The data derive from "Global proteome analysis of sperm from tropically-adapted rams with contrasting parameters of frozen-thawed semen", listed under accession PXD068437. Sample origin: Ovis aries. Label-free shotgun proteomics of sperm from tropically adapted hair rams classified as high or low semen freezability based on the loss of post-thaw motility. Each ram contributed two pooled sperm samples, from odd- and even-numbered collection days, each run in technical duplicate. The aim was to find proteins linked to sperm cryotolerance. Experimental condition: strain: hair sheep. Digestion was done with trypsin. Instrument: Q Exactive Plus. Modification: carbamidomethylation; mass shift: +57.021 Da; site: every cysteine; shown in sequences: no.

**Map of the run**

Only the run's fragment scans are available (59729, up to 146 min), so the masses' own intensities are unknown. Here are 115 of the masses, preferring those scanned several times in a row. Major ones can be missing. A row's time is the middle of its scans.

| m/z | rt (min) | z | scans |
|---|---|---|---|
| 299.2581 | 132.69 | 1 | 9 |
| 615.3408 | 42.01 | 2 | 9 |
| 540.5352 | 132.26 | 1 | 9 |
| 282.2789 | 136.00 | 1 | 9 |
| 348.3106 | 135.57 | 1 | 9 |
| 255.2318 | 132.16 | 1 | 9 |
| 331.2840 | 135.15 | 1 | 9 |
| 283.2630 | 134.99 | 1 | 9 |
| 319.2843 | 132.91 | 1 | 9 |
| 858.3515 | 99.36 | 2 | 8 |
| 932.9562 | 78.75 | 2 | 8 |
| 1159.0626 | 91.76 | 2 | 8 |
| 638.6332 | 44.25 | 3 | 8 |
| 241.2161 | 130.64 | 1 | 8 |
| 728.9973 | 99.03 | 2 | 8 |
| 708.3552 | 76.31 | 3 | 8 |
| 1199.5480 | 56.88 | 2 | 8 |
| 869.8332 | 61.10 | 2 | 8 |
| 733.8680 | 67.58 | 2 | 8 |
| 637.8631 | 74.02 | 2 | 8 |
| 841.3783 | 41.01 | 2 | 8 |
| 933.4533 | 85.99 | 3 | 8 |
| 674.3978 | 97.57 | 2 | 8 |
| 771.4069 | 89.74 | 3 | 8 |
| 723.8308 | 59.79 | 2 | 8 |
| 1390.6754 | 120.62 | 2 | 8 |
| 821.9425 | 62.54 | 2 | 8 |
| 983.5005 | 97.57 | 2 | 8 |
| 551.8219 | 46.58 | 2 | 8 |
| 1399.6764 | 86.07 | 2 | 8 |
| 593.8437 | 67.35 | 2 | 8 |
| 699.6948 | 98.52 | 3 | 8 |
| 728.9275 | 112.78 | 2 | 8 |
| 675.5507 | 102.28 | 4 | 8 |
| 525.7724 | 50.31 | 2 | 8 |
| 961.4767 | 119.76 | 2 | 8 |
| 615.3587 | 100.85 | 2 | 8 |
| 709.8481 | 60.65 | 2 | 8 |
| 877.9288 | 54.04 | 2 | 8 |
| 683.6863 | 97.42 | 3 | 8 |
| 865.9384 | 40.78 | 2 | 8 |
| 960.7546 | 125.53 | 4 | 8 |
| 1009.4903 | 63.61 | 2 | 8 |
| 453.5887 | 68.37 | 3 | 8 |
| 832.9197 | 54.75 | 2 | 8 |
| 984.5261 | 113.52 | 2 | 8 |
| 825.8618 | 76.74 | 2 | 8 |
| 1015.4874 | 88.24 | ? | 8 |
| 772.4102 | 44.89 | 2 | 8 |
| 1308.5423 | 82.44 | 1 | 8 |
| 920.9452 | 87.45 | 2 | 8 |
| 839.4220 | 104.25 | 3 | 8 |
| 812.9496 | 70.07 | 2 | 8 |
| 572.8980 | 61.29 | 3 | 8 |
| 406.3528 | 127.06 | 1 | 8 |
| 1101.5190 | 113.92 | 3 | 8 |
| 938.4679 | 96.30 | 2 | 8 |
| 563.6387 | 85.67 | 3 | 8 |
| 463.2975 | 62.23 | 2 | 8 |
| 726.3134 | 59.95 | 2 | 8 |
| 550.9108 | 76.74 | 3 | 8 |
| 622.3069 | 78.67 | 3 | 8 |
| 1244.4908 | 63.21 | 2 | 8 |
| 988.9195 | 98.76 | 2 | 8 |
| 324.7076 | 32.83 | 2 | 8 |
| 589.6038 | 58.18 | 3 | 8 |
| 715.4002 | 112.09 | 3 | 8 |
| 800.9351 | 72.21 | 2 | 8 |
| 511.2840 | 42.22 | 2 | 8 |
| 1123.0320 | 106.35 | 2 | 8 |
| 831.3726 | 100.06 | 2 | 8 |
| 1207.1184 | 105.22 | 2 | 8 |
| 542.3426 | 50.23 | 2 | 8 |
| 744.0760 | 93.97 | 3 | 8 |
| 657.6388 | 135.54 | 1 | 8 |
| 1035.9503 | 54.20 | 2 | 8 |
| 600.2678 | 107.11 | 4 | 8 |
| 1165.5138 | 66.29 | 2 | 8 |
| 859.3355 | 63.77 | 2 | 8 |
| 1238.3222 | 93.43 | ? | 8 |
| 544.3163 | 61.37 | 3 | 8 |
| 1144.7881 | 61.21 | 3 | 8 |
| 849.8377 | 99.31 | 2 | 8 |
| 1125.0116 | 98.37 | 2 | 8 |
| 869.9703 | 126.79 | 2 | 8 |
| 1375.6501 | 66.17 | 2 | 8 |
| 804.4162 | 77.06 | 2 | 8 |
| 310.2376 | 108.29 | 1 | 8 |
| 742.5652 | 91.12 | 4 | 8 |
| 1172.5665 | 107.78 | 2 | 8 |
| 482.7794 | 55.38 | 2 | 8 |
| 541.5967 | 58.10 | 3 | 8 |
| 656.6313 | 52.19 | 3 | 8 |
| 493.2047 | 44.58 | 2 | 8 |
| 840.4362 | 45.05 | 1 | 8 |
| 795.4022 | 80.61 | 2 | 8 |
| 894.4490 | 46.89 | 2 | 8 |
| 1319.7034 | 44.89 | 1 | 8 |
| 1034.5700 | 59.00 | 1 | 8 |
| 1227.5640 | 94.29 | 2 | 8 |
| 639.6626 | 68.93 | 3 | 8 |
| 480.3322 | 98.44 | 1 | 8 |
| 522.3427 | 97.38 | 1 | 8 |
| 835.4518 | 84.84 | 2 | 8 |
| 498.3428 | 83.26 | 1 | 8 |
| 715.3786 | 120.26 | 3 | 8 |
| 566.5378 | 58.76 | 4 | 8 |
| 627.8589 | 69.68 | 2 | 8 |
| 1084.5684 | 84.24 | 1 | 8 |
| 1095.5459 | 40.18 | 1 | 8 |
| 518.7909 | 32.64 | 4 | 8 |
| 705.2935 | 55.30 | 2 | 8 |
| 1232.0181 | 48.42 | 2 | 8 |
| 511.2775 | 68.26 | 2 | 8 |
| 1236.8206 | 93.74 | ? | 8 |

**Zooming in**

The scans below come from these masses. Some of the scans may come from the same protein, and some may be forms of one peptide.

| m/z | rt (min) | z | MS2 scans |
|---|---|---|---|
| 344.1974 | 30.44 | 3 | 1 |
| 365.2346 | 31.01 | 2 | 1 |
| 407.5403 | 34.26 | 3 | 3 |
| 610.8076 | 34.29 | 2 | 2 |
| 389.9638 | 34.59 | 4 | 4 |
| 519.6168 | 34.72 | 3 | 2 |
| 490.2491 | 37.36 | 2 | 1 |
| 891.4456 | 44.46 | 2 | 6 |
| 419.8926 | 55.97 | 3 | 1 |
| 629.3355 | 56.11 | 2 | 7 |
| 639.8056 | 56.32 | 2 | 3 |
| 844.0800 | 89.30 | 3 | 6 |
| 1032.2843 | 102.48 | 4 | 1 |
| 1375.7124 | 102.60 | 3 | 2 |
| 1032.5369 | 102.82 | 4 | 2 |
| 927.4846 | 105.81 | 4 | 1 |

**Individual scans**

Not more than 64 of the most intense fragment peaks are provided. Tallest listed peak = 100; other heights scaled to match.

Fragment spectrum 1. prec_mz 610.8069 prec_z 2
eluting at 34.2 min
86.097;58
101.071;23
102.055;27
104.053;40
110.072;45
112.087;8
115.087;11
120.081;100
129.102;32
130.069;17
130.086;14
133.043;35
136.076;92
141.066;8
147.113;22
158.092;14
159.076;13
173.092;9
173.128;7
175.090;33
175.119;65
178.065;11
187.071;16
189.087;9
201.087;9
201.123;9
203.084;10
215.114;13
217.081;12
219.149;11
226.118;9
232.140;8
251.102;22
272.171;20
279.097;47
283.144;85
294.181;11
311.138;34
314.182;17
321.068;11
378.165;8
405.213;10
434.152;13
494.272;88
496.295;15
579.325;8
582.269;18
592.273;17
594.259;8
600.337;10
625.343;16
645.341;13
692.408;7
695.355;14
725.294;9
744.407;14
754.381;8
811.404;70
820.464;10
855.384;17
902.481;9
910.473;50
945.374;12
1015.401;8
Likeliest peptide: YFVGEEALHR
How sure: very strong
Identified fragments:
86.097,Imm-L/I
102.055,Imm-E
110.072,Imm-H
112.087,Imm-R-NH3
120.081,Imm-F
136.076,Imm-Y
158.092,y1-NH3
159.076,internal-GE-CO
173.092,internal-EA-CO
175.119,y1
187.071,internal-GE
201.087,internal-EA
283.144,a2
311.138,b2
496.295,y4
625.343,y5
754.381,y6
811.404,y7
910.473,y8

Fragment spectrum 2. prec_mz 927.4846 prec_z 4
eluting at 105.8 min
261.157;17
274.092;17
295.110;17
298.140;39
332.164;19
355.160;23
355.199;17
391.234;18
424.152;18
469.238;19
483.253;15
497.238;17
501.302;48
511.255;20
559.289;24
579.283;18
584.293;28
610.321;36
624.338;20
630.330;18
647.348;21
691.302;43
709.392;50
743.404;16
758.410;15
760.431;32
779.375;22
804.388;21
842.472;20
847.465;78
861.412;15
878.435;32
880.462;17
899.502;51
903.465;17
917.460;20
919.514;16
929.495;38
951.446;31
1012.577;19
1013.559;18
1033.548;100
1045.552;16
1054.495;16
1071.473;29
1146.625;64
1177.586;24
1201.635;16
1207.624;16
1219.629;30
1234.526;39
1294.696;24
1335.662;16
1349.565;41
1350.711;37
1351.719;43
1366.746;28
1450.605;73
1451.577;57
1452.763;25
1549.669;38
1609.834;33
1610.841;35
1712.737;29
Likeliest peptide: LPDGNIVPIGDQLYQAPEALFSPEQLGVQNPGLSK isolated at M+2
How sure: moderate
Next best: LPDGNIVPIGDQLYQ[Deamidated]APEALFSPEQLGVQNPGLSK isolated at M+1 (very weak)
Identified fragments for the leading candidate:
469.238,a5
497.238,b5
501.302,y5
610.321,b6
709.392,b7
743.404,y7
842.472,y8
899.502,y9
919.514,b9
1012.577,y10
1201.635,b12-H2O
1219.629,b12
1366.746,y13

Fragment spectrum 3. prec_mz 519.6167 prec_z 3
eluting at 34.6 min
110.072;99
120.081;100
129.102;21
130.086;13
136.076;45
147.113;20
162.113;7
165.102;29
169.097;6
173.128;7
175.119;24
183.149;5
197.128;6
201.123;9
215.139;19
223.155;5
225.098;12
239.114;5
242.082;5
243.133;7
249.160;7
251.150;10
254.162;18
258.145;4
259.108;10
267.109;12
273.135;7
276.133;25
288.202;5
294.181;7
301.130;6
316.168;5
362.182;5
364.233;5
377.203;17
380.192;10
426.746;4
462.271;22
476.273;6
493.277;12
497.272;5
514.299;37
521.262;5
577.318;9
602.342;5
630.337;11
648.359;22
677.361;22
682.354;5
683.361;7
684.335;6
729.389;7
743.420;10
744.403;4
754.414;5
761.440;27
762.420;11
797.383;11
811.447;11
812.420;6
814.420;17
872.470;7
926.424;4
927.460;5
Likeliest peptide: HEILHLHYPIER
How sure: very strong
Identified fragments:
110.072,Imm-H
136.076,Imm-Y
175.119,y1
239.114,a2
267.109,b2
362.182,b3-H2O
364.233,internal-ILH
380.192,b3
493.277,b4
497.272,y4-NH3
514.299,y4
602.342,a5
630.337,b5
677.361,y5
743.420,b6
814.420,y6

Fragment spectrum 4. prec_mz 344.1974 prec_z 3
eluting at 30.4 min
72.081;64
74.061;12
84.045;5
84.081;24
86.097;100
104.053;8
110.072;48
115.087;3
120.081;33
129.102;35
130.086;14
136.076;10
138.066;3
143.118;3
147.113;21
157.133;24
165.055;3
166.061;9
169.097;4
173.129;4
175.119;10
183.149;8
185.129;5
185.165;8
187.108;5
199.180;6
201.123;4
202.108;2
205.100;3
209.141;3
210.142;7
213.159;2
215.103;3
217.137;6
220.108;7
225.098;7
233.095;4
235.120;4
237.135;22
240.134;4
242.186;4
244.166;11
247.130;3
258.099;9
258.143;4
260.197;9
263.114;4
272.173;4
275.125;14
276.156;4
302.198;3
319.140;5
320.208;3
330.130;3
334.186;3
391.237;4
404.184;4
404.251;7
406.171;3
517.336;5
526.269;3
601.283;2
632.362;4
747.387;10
Likeliest peptide: ALVDDIKEK
How sure: very strong
Identified fragments:
72.081,Imm-V
74.061,y1++
84.045,Imm-E-H2O
84.081,Imm-K-NH3
86.097,Imm-L/I
129.102,y1-H2O
130.086,y1-NH3
147.113,y1
157.133,a2
185.129,b2
185.165,internal-LV-CO
187.108,internal-VD-CO
213.159,internal-LV
215.103,internal-VD
242.186,internal-IK
258.143,y2-H2O
276.156,y2
330.130,internal-VDD
404.251,y3
517.336,y4
632.362,y5
747.387,y6

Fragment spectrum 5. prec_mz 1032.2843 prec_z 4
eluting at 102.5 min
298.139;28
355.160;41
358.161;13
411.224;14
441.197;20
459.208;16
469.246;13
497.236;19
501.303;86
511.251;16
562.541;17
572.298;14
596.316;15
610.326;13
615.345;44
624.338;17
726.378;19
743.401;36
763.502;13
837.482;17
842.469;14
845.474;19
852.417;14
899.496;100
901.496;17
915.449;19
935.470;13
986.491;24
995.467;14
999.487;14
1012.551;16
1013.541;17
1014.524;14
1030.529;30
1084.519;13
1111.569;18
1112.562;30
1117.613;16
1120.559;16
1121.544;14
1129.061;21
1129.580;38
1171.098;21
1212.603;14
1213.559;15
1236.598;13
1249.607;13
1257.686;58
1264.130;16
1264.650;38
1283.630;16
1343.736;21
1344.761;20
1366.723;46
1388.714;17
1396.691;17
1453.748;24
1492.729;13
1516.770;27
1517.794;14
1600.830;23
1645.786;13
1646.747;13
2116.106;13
Likeliest peptide: EYKLPDGNIVPIGDQLYQAPEALFSPEQLGVQNPGLSK isolated at M+1
How sure: strong
Identified fragments:
298.139,internal-APE
355.160,internal-PEQ
411.224,internal-PEAL
497.236,internal-PDGNI
501.303,y5
511.251,internal-PIGDQ
615.345,y6
624.338,internal-PIGDQL
726.378,y7-NH3
743.401,y7
842.469,y8
899.496,y9
1030.529,b9
1111.569,b10-H2O
1112.562,b10-NH3
1129.580,b10
1171.098,b21++
1366.723,y13
1453.748,y14
1600.830,y15

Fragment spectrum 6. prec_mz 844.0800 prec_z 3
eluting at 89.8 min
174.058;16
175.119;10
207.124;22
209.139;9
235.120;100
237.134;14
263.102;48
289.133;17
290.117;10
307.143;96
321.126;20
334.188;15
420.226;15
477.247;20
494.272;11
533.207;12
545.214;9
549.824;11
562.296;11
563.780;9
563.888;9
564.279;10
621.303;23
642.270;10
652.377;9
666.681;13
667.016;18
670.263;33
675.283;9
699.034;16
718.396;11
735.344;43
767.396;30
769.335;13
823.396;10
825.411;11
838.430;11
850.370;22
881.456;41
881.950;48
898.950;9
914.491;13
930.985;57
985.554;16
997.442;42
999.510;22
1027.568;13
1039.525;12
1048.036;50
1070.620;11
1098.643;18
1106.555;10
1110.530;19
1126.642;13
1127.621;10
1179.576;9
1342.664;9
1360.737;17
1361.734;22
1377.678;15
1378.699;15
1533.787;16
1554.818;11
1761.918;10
Likeliest peptide: [Acetyl]-MFDPHVLDRPAVIFDNGSGLCK
How sure: very strong
Identified fragments:
174.058,b1
207.124,internal-PH-CO
209.139,internal-HV-CO
235.120,internal-PH
237.134,internal-HV
263.102,internal-FD
289.133,y2-H2O
290.117,y2-NH3
307.143,y2
321.126,b2
334.188,internal-PHV
420.226,y3
477.247,y4
533.207,b4
562.296,internal-PHVLD
564.279,y5
621.303,y6
642.270,a5
670.263,b5
718.396,internal-PHVLDR
735.344,y7
767.396,b13++
769.335,b6
850.370,y8
881.456,y16++
881.950,y16++ isotope
930.985,y17++
997.442,b8
999.510,y18++
1039.525,y19-NH3++
1048.036,y19++
1110.530,y10
1377.678,y13
1533.787,b13

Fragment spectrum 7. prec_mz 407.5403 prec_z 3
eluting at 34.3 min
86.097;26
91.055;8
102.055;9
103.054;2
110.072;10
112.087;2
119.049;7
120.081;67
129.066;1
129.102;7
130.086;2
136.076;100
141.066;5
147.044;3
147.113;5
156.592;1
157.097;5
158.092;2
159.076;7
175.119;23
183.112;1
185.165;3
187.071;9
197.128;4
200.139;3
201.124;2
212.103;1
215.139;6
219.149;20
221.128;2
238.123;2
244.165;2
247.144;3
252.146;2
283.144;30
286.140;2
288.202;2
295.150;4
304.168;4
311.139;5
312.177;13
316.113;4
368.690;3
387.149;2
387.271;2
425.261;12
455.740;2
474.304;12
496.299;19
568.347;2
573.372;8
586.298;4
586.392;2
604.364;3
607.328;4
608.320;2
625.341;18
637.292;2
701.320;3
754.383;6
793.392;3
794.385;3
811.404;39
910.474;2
The same neutral mass as scan 1, at another charge and at about the same time. Recurring here: scan 1's b2, y1, y4, y5, y6, y7 and y8.
Likeliest peptide: YFVGEEALHR
How sure: very strong
Identified fragments:
86.097,Imm-L/I
102.055,Imm-E
110.072,Imm-H
112.087,Imm-R-NH3
120.081,Imm-F
129.102,internal-VG-CO
136.076,Imm-Y
156.592,y2++
157.097,internal-VG
158.092,y1-NH3
159.076,internal-GE-CO
175.119,y1
187.071,internal-GE
219.149,internal-FV-CO
247.144,internal-FV
283.144,a2
286.140,internal-VGE
295.150,y2-NH3
304.168,y5-H2O++
311.139,b2
312.177,y2
316.113,internal-GEE
368.690,y6-H2O++
387.149,internal-GEEA
425.261,y3
455.740,y8++
496.299,y4
607.328,y5-H2O
608.320,y5-NH3
625.341,y5
754.383,y6
793.392,y7-H2O
794.385,y7-NH3
811.404,y7
910.474,y8

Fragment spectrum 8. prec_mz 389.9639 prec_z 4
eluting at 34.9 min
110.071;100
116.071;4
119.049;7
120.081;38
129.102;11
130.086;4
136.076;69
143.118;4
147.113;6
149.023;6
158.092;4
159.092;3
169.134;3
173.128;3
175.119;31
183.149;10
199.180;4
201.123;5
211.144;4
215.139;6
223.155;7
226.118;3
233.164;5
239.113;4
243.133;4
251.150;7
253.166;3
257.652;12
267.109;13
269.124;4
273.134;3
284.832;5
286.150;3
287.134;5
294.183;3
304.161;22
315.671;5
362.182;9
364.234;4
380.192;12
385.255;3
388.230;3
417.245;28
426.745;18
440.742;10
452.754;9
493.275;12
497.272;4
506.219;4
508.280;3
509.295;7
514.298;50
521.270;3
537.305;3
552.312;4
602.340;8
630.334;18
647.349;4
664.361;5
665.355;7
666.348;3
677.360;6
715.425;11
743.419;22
Same neutral mass as scan 3, at another charge and at about the same time. The peaks in common include that scan's b2, b3, b4, b5, b6, y1, y4 and y5.
Likeliest peptide: HEILHLHYPIER
How sure: very strong
Identified fragments:
110.071,Imm-H
136.076,Imm-Y
158.092,y1-NH3
175.119,y1
183.149,internal-PI-CO
211.144,internal-PI
215.139,internal-EI-CO
223.155,internal-LH-CO
239.113,a2
243.133,internal-EI
251.150,internal-LH
257.652,y4++
267.109,b2
286.150,y2-H2O
287.134,y2-NH3
304.161,y2
315.671,b5++
362.182,b3-H2O
364.234,internal-ILH
380.192,b3
417.245,y3
440.742,b7++
493.275,b4
497.272,y4-NH3
514.298,y4
602.340,a5
630.334,b5
677.360,y5
715.425,a6
743.419,b6

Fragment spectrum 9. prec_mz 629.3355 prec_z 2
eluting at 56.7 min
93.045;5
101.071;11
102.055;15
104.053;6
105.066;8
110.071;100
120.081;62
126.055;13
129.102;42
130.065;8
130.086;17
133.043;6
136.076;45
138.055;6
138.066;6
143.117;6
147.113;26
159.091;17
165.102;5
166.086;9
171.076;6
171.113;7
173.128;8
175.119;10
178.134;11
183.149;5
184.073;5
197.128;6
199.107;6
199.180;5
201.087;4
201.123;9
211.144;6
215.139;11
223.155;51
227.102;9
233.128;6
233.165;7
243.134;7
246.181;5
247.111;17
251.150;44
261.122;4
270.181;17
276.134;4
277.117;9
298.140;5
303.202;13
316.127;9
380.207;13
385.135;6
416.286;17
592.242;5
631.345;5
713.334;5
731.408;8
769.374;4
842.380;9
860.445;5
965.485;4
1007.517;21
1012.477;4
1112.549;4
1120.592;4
Likeliest peptide: HLFEWELGVK
How sure: very strong
Identified fragments:
102.055,Imm-E
110.071,Imm-H
120.081,Imm-F
129.102,y1-H2O
130.086,y1-NH3
143.117,internal-LG-CO
147.113,y1
159.091,Imm-W
171.113,internal-LG
215.139,internal-EL-CO
223.155,a2
243.134,internal-EL
246.181,y2
251.150,b2
270.181,internal-LGV
277.117,internal-FE
303.202,y3
316.127,internal-EW
380.207,b3-H2O
416.286,y4
592.242,internal-FEWE
713.334,b5
731.408,y6
842.380,b6
860.445,y7
1007.517,y8
1012.477,b8
1120.592,y9

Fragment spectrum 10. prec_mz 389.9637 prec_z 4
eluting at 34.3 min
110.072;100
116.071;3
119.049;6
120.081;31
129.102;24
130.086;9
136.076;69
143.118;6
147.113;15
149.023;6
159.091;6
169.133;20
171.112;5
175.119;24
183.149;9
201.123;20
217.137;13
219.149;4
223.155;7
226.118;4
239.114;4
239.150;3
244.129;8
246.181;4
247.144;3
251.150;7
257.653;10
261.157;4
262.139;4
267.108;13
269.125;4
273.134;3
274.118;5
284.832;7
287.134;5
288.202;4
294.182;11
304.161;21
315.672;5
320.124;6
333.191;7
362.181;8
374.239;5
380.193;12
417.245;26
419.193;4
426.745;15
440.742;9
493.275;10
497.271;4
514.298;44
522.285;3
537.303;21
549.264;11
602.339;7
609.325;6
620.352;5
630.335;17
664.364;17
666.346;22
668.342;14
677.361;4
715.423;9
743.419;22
The same precursor as scan 8. The peaks in common include that scan's b6, b7++, y1, y2, y3, y4, y4++ and y5.
Likeliest peptide: HEILHLHYPIER
How sure: very strong
Identified fragments:
110.072,Imm-H
136.076,Imm-Y
175.119,y1
223.155,internal-LH-CO
239.114,a2
247.144,b4++
251.150,internal-LH
257.653,y4++
267.108,b2
287.134,y2-NH3
304.161,y2
315.672,b5++
362.181,b3-H2O
380.193,b3
417.245,y3
440.742,b7++
493.275,b4
497.271,y4-NH3
514.298,y4
602.339,a5
630.335,b5
677.361,y5
715.423,a6
743.419,b6

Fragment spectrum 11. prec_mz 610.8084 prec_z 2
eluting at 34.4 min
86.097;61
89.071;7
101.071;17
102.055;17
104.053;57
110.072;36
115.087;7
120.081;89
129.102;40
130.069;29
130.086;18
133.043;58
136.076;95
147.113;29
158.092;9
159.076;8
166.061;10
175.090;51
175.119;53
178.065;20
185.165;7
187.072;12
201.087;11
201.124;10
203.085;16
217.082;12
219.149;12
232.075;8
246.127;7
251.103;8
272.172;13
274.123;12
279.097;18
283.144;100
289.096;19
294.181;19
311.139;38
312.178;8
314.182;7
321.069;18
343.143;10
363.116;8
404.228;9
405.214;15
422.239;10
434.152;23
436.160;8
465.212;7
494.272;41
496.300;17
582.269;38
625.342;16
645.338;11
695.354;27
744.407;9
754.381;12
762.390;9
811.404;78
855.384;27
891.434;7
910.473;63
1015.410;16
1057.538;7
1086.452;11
Same precursor as scan 1 and at about the same time. The peaks in common include that scan's b2, y1, y4, y5, y6, y7 and y8.
Likeliest peptide: YFVGEEALHR
How sure: very strong
Identified fragments:
86.097,Imm-L/I
102.055,Imm-E
110.072,Imm-H
120.081,Imm-F
136.076,Imm-Y
158.092,y1-NH3
159.076,internal-GE-CO
175.119,y1
187.072,internal-GE
201.087,internal-EA
283.144,a2
311.139,b2
312.178,y2
496.300,y4
625.342,y5
754.381,y6
811.404,y7
891.434,b8-H2O
910.473,y8
1057.538,y9
Looks chimeric with: MACCLCQFK/2 at m/z 609.25, with y1 147.113, b2 203.085, y2 294.181, b3 363.116, y3 422.239, y4 582.269, y5 695.354, y6 855.384, y7 1015.410, y8 1086.452

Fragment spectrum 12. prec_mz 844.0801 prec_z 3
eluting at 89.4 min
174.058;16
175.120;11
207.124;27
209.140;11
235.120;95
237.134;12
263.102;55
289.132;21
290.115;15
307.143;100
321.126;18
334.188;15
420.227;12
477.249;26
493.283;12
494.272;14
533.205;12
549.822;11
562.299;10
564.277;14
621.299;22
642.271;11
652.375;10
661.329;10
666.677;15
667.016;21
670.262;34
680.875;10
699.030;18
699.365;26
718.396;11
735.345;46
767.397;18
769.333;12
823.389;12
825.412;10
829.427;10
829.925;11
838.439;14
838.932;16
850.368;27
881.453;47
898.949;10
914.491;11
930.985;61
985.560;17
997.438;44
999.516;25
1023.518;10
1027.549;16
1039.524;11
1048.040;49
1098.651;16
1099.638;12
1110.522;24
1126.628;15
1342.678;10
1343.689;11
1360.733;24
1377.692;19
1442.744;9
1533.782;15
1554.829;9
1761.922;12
The same precursor as scan 6 and at about the same time. Recurring here: scan 6's y7, y8, y10, y13, y16++, y17++, y18++ and y19++.
Likeliest peptide: [Acetyl]-MFDPHVLDRPAVIFDNGSGLCK
How sure: very strong
Identified fragments:
174.058,b1
207.124,internal-PH-CO
209.140,internal-HV-CO
235.120,internal-PH
237.134,internal-HV
263.102,internal-FD
289.132,y2-H2O
290.115,y2-NH3
307.143,y2
321.126,b2
334.188,internal-PHV
420.227,y3
477.249,y4
533.205,b4
562.299,internal-PHVLD
564.277,y5
621.299,y6
642.271,a5
661.329,b11++
670.262,b5
699.030,y19+++
699.365,y19+++ isotope
718.396,internal-PHVLDR
735.345,y7
767.397,b13++
769.333,b6
850.368,y8
881.453,y16++
930.985,y17++
997.438,b8
999.516,y18++
1039.524,y19-NH3++
1048.040,y19++
1110.522,y10
1377.692,y13
1533.782,b13

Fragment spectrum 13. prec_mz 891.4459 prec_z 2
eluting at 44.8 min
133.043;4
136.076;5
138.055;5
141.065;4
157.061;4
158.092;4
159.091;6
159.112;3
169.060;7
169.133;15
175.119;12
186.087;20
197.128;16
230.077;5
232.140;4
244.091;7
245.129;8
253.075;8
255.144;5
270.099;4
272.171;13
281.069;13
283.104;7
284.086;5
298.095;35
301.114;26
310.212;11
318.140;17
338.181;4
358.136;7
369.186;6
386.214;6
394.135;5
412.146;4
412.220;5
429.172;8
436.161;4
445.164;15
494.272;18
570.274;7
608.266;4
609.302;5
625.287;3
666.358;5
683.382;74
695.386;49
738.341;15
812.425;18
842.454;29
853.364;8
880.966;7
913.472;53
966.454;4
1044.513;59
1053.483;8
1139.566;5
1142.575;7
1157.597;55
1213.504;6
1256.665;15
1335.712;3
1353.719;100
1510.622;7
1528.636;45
Likeliest peptide: ANDQPVLMTEPSLNPR
How sure: very strong
Identified fragments:
158.092,a2
169.060,b2-NH3
169.133,internal-PV-CO
175.119,y1
186.087,b2
197.128,internal-PV
230.077,internal-ND
244.091,internal-DQ
245.129,internal-LM
255.144,y2-NH3
272.171,y2
283.104,b3-H2O
284.086,b3-NH3
301.114,b3
310.212,internal-PVL
358.136,internal-NDQ
369.186,y3-NH3
386.214,y3
412.146,b4-NH3
412.220,internal-PSLN
429.172,b4
608.266,b6-NH3
625.287,b6
666.358,y6-NH3
683.382,y6
812.425,y7
913.472,y8
1044.513,y9
1157.597,y10
1256.665,y11
1335.712,y12-H2O
1353.719,y12

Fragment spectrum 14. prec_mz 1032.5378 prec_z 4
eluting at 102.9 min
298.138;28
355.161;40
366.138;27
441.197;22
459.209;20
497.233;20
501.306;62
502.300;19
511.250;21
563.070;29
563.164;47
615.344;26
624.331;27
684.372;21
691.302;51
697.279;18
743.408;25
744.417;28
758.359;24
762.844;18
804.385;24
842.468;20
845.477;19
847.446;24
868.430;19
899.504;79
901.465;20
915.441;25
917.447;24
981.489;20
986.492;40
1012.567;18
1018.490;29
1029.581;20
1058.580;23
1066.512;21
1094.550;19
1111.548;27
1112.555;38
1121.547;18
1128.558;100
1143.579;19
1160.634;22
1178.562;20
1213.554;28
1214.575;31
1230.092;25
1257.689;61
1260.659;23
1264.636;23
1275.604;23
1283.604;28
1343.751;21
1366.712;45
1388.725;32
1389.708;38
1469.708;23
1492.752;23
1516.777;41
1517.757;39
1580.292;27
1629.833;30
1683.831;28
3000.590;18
Likeliest peptide: EYKLPDGNIVPIGDQLYQAPEALFSPEQLGVQNPGLSK isolated at M+2
How sure: weak
Identified fragments:
501.306,y5
615.344,y6
743.408,y7
744.417,y7 isotope
842.468,y8
899.504,y9
917.447,b8
1012.567,y10
1112.555,b10-NH3
1366.712,y13

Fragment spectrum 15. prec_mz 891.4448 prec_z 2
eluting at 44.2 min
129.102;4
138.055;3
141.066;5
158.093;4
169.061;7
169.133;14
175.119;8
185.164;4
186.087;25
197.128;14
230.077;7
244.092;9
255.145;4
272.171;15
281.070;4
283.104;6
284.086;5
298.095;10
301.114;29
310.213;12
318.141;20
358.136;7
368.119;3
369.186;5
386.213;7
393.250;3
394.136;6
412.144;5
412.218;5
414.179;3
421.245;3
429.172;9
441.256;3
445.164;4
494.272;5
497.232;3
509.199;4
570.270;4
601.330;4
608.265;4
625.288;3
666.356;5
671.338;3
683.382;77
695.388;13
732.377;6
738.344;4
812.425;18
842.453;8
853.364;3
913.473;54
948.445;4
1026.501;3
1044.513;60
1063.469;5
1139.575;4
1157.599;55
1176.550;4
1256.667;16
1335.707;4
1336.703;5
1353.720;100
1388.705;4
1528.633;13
Same precursor as scan 13. The peaks in common include that scan's y3, y6, y7, y8, y9, y10, y11 and y12.
Likeliest peptide: ANDQPVLMTEPSLNPR
How sure: very strong
Identified fragments:
158.093,a2
169.061,b2-NH3
169.133,internal-PV-CO
175.119,y1
186.087,b2
197.128,internal-PV
230.077,internal-ND
244.092,internal-DQ
255.145,y2-NH3
272.171,y2
283.104,b3-H2O
284.086,b3-NH3
301.114,b3
310.213,internal-PVL
358.136,internal-NDQ
369.186,y3-NH3
386.213,y3
412.144,b4-NH3
412.218,internal-PSLN
429.172,b4
441.256,internal-PVLM
509.199,b5-NH3
608.265,b6-NH3
625.288,b6
666.356,y6-NH3
671.338,internal-PVLMTE
683.382,y6
812.425,y7
913.473,y8
1026.501,y9-H2O
1044.513,y9
1157.599,y10
1256.667,y11
1335.707,y12-H2O
1336.703,y12-NH3
1353.720,y12

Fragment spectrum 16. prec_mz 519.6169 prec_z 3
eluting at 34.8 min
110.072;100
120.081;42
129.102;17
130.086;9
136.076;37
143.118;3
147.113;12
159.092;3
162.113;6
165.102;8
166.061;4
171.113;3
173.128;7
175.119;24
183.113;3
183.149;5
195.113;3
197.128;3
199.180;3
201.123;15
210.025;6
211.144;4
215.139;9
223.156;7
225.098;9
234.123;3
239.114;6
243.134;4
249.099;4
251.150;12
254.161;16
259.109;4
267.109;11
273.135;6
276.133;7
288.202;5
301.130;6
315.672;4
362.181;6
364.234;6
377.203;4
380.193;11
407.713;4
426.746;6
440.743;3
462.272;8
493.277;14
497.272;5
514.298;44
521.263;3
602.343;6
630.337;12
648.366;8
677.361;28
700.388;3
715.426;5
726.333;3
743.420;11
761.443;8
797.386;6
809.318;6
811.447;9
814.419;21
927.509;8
The same precursor as scan 3 and at about the same time. Recurring here: scan 3's b3, b4, b5, b6, y1, y4, y5 and y6.
Likeliest peptide: HEILHLHYPIER
How sure: very strong
Identified fragments:
110.072,Imm-H
136.076,Imm-Y
175.119,y1
183.149,internal-PI-CO
211.144,internal-PI
215.139,internal-EI-CO
223.156,internal-LH-CO
239.114,a2
243.134,internal-EI
249.099,b2-H2O
251.150,internal-LH
267.109,b2
273.135,internal-HY-CO
301.130,internal-HY
315.672,b5++
362.181,b3-H2O
364.234,internal-ILH
380.193,b3
407.713,y6++
440.743,b7++
493.277,b4
497.272,y4-NH3
514.298,y4
602.343,a5
630.337,b5
677.361,y5
715.426,a6
743.420,b6
814.419,y6
927.509,y7

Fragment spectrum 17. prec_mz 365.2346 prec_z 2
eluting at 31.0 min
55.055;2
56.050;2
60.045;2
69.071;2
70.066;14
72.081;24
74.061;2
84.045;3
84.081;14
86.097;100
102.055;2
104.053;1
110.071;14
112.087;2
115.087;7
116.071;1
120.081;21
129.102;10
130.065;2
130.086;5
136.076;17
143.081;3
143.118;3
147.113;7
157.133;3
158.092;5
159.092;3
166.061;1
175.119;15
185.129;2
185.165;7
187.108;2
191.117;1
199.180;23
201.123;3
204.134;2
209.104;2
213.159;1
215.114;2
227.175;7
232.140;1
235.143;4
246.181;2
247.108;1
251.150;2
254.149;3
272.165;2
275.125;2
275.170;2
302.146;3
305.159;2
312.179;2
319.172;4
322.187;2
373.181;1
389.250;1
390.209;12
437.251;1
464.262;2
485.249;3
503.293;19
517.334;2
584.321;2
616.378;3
Likeliest peptide: LLLASGR
How sure: very strong
Identified fragments:
60.045,Imm-S
86.097,Imm-L/I
112.087,Imm-R-NH3
157.133,internal-LA-CO
158.092,y1-NH3
175.119,y1
185.129,internal-LA
199.180,a2
215.114,y2-NH3
227.175,b2
232.140,y2
302.146,y3-NH3
319.172,y3
373.181,y4-NH3
390.209,y4
503.293,y5
616.378,y6

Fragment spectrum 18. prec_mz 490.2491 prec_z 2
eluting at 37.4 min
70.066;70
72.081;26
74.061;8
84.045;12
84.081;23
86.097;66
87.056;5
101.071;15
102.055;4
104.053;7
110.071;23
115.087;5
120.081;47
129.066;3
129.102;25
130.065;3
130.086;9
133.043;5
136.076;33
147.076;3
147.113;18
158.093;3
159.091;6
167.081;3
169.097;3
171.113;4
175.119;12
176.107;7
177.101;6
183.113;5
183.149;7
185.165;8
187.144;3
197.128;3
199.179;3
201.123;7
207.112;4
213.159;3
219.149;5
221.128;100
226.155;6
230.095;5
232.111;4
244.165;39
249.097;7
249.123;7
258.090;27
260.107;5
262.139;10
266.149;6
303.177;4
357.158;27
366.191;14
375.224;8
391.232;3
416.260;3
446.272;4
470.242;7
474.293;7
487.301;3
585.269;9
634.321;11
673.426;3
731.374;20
Likeliest peptide: TFPCVLDK
How sure: very strong
Identified fragments:
70.066,Imm-P
72.081,Imm-V
74.061,a1
84.081,Imm-K-NH3
86.097,Imm-L/I
120.081,Imm-F
129.102,y1-H2O
130.086,y1-NH3
133.043,Imm-C(cam)
147.113,y1
185.165,internal-VL-CO
213.159,internal-VL
221.128,a2
230.095,internal-PC-CO
232.111,internal-CV-CO
249.123,b2
258.090,internal-PC
260.107,internal-CV
262.139,y2
357.158,internal-PCV
366.191,y6++
375.224,y3
470.242,internal-PCVL
474.293,y4
585.269,internal-PCVLD
634.321,y5
731.374,y6

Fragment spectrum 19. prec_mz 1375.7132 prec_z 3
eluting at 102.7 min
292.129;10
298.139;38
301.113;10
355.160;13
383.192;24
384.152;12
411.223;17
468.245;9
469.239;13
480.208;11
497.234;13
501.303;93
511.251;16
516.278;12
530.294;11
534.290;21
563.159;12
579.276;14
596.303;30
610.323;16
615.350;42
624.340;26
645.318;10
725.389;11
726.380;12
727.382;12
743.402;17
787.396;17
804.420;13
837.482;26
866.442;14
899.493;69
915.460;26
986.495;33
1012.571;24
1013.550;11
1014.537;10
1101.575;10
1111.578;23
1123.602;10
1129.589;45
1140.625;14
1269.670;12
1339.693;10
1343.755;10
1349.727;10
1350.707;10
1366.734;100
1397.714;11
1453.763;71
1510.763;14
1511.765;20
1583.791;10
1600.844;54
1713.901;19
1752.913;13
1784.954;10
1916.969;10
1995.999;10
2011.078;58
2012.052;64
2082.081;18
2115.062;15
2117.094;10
Likeliest peptide: EYKLPDGNIVPIGDQLYQAPEALFSPEQLGVQNPGLSK
How sure: strong
Identified fragments:
292.129,internal-YQ
298.139,internal-APE
301.113,internal-GDQ
355.160,internal-PEQ
383.192,internal-LPDG
384.152,internal-PDGN
411.223,internal-PEAL
468.245,internal-PEQL
497.234,internal-PDGNI
501.303,y5
511.251,internal-PIGDQ
516.278,b4-H2O
534.290,b4
596.303,internal-PDGNIV
615.350,y6
725.389,y7-H2O
726.380,y7-NH3
727.382,y14++
743.402,y7
899.493,y9
1012.571,y10
1111.578,b10-H2O
1123.602,y11-NH3
1129.589,b10
1140.625,y11
1269.670,y12
1349.727,y13-NH3
1366.734,y13
1453.763,y14
1511.765,b14
1583.791,y15-NH3
1600.844,y15
1713.901,y16
1752.913,b16
1784.954,y17
2011.078,y19
2082.081,y20
2115.062,b19

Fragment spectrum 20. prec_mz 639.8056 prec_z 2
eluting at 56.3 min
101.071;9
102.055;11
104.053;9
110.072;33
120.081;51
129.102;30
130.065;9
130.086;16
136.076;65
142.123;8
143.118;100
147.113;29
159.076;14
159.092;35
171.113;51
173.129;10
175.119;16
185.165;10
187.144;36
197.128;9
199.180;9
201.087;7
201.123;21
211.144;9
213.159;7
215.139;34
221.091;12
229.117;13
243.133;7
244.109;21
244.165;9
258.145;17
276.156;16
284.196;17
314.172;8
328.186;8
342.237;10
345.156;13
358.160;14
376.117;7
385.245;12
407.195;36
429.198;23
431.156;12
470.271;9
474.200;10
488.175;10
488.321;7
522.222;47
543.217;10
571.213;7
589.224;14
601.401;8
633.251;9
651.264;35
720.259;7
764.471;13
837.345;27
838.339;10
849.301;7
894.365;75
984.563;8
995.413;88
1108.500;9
Likeliest peptide: GLITGWEDMEK
How sure: very strong
Identified fragments:
102.055,Imm-E
104.053,Imm-M
129.102,y1-H2O
130.086,y1-NH3
143.118,a2
147.113,y1
159.076,internal-TG
159.092,Imm-W
171.113,b2
187.144,internal-IT-CO
197.128,internal-IT-H2O
215.139,internal-IT
244.109,internal-GW
258.145,y2-H2O
276.156,y2
284.196,b3
345.156,internal-TGW
376.117,internal-EDM
385.245,b4
407.195,y3
431.156,internal-WED
474.200,internal-TGWE
488.175,internal-GWED
522.222,y4
633.251,y5-H2O
651.264,y5
837.345,y6
894.365,y7
995.413,y8
1108.500,y9

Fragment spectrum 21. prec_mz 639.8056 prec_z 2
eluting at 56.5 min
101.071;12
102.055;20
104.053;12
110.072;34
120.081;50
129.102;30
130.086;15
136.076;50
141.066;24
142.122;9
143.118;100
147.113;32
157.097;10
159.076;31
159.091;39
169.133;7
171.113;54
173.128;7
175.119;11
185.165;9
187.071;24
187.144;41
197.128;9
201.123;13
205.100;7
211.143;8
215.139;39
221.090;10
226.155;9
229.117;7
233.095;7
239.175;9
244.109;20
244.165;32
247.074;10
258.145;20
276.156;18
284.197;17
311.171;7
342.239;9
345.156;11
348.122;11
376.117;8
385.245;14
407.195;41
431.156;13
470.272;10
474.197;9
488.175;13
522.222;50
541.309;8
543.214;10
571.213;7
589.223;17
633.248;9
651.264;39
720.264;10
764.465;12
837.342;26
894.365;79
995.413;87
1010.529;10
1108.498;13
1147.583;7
Same precursor as scan 20 and at about the same time. Recurring here: scan 20's y2, y3, y4, y5, y6, y7, y8 and y9.
Likeliest peptide: GLITGWEDMEK
How sure: very strong
Identified fragments:
102.055,Imm-E
104.053,Imm-M
129.102,y1-H2O
130.086,y1-NH3
141.066,internal-TG-H2O
143.118,a2
147.113,y1
159.076,internal-TG
159.091,Imm-W
171.113,b2
187.144,internal-IT-CO
197.128,internal-IT-H2O
215.139,internal-IT
244.109,internal-GW
247.074,internal-DM
258.145,y2-H2O
276.156,y2
284.197,b3
345.156,internal-TGW
376.117,internal-EDM
385.245,b4
407.195,y3
431.156,internal-WED
474.197,internal-TGWE
488.175,internal-GWED
522.222,y4
633.248,y5-H2O
651.264,y5
837.342,y6
894.365,y7
995.413,y8
1108.498,y9

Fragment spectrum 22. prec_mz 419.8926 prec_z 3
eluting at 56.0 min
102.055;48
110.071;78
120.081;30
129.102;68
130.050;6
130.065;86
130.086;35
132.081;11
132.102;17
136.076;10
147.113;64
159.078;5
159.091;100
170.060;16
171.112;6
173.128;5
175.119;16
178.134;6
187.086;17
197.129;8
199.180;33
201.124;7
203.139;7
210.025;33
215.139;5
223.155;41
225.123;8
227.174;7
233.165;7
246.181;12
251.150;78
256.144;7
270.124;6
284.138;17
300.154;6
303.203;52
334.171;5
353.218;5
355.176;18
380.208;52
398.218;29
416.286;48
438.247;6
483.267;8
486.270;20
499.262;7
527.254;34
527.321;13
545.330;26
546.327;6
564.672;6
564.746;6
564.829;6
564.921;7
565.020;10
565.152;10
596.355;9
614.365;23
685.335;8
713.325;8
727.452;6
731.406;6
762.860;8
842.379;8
The same neutral mass as scan 9, at another charge. Recurring here: scan 9's b2, b6, y1, y2, y3, y4 and y6.
Likeliest peptide: HLFEWELGVK
How sure: very strong
Identified fragments:
102.055,Imm-E
110.071,Imm-H
120.081,Imm-F
129.102,y1-H2O
130.086,y1-NH3
147.113,y1
159.091,Imm-W
171.112,internal-LG
223.155,a2
246.181,y2
251.150,b2
300.154,internal-ELG
303.203,y3
380.208,b3-H2O
398.218,b3
416.286,y4
527.321,y5-H2O
545.330,y5
731.406,y6
842.379,b6

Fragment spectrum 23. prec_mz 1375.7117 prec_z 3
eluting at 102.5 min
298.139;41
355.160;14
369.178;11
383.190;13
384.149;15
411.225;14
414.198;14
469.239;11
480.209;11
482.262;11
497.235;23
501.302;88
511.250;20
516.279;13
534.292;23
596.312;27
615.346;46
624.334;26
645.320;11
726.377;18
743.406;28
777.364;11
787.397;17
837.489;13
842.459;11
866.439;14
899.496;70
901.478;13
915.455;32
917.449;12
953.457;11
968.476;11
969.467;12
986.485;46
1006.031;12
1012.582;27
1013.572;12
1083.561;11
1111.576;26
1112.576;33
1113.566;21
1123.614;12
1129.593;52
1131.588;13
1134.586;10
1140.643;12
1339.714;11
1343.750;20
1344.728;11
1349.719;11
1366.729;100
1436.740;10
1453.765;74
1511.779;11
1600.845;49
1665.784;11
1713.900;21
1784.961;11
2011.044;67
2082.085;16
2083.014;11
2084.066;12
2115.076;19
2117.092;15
Same precursor as scan 19 and at about the same time. Recurring here: scan 19's y11, y13, y14, y15, y16, y17, y19 and y20.
Likeliest peptide: EYKLPDGNIVPIGDQLYQAPEALFSPEQLGVQNPGLSK
How sure: very strong
Identified fragments:
298.139,internal-APE
355.160,internal-PEQ
369.178,internal-APEA
383.190,internal-LPDG
384.149,internal-PDGN
411.225,internal-PEAL
414.198,internal-IGDQ
497.235,internal-PDGNI
501.302,y5
511.250,internal-PIGDQ
516.279,b4-H2O
534.292,b4
615.346,y6
624.334,internal-PIGDQL
645.320,internal-PEALFS
726.377,y7-NH3
743.406,y7
842.459,y8
899.496,y9
917.449,b8
1006.031,y19++
1012.582,y10
1111.576,b10-H2O
1112.576,b10-NH3
1123.614,y11-NH3
1129.593,b10
1140.643,y11
1339.714,b12
1349.719,y13-NH3
1366.729,y13
1436.740,y14-NH3
1453.765,y14
1511.779,b14
1600.845,y15
1713.900,y16
1784.961,y17
2011.044,y19
2082.085,y20
2115.076,b19

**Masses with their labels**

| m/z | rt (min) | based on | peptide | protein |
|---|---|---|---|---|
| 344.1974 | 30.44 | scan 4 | ALVDDIKEK | ACTRT2 |
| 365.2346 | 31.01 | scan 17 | LLLASGR | ACTRT2 |
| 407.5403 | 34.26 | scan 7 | YFVGEEALHR | ACTRT2 |
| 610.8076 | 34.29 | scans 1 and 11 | YFVGEEALHR | ACTRT2 |
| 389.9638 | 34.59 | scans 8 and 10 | HEILHLHYPIER | ACTRT2 |
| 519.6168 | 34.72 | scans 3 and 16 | HEILHLHYPIER | ACTRT2 |
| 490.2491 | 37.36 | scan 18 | TFPCVLDK | ACTRT2 |
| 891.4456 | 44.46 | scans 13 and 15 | ANDQPVLMTEPSLNPR | ACTRT2 |
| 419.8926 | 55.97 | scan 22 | HLFEWELGVK | ACTRT2 |
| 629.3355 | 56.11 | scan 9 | HLFEWELGVK | ACTRT2 |
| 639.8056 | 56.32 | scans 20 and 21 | GLITGWEDMEK | ACTRT2 |
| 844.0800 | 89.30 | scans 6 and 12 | [Acetyl]-MFDPHVLDRPAVIFDNGSGLCK | ACTRT2 |
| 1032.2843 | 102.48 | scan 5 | EYKLPDGNIVPIGDQLYQAPEALFSPEQLGVQNPGLSK isolated at M+1 | ACTRT2 |
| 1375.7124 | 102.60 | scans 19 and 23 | EYKLPDGNIVPIGDQLYQAPEALFSPEQLGVQNPGLSK | ACTRT2 |
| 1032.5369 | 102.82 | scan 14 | EYKLPDGNIVPIGDQLYQAPEALFSPEQLGVQNPGLSK isolated at M+2 (uncertain) | ACTRT2, if the peptide is right |
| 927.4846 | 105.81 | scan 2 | LPDGNIVPIGDQLYQAPEALFSPEQLGVQNPGLSK isolated at M+2 (uncertain) | ACTRT2 |

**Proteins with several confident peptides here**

- Scans 1, 2, 3, 4, 5, 6, 7, 8, 9, 10, 11, 12, 13, 15, 16, 17, 18, 19, 20, 21, 22 and 23: 11 peptides of Actin related protein T2 (ACTRT2, A0AC11D443). These scans cover residues 1-22, 56-88, 92-117, 196-219 and 241-278 of its 377 residues. Scan 14 may belong here too.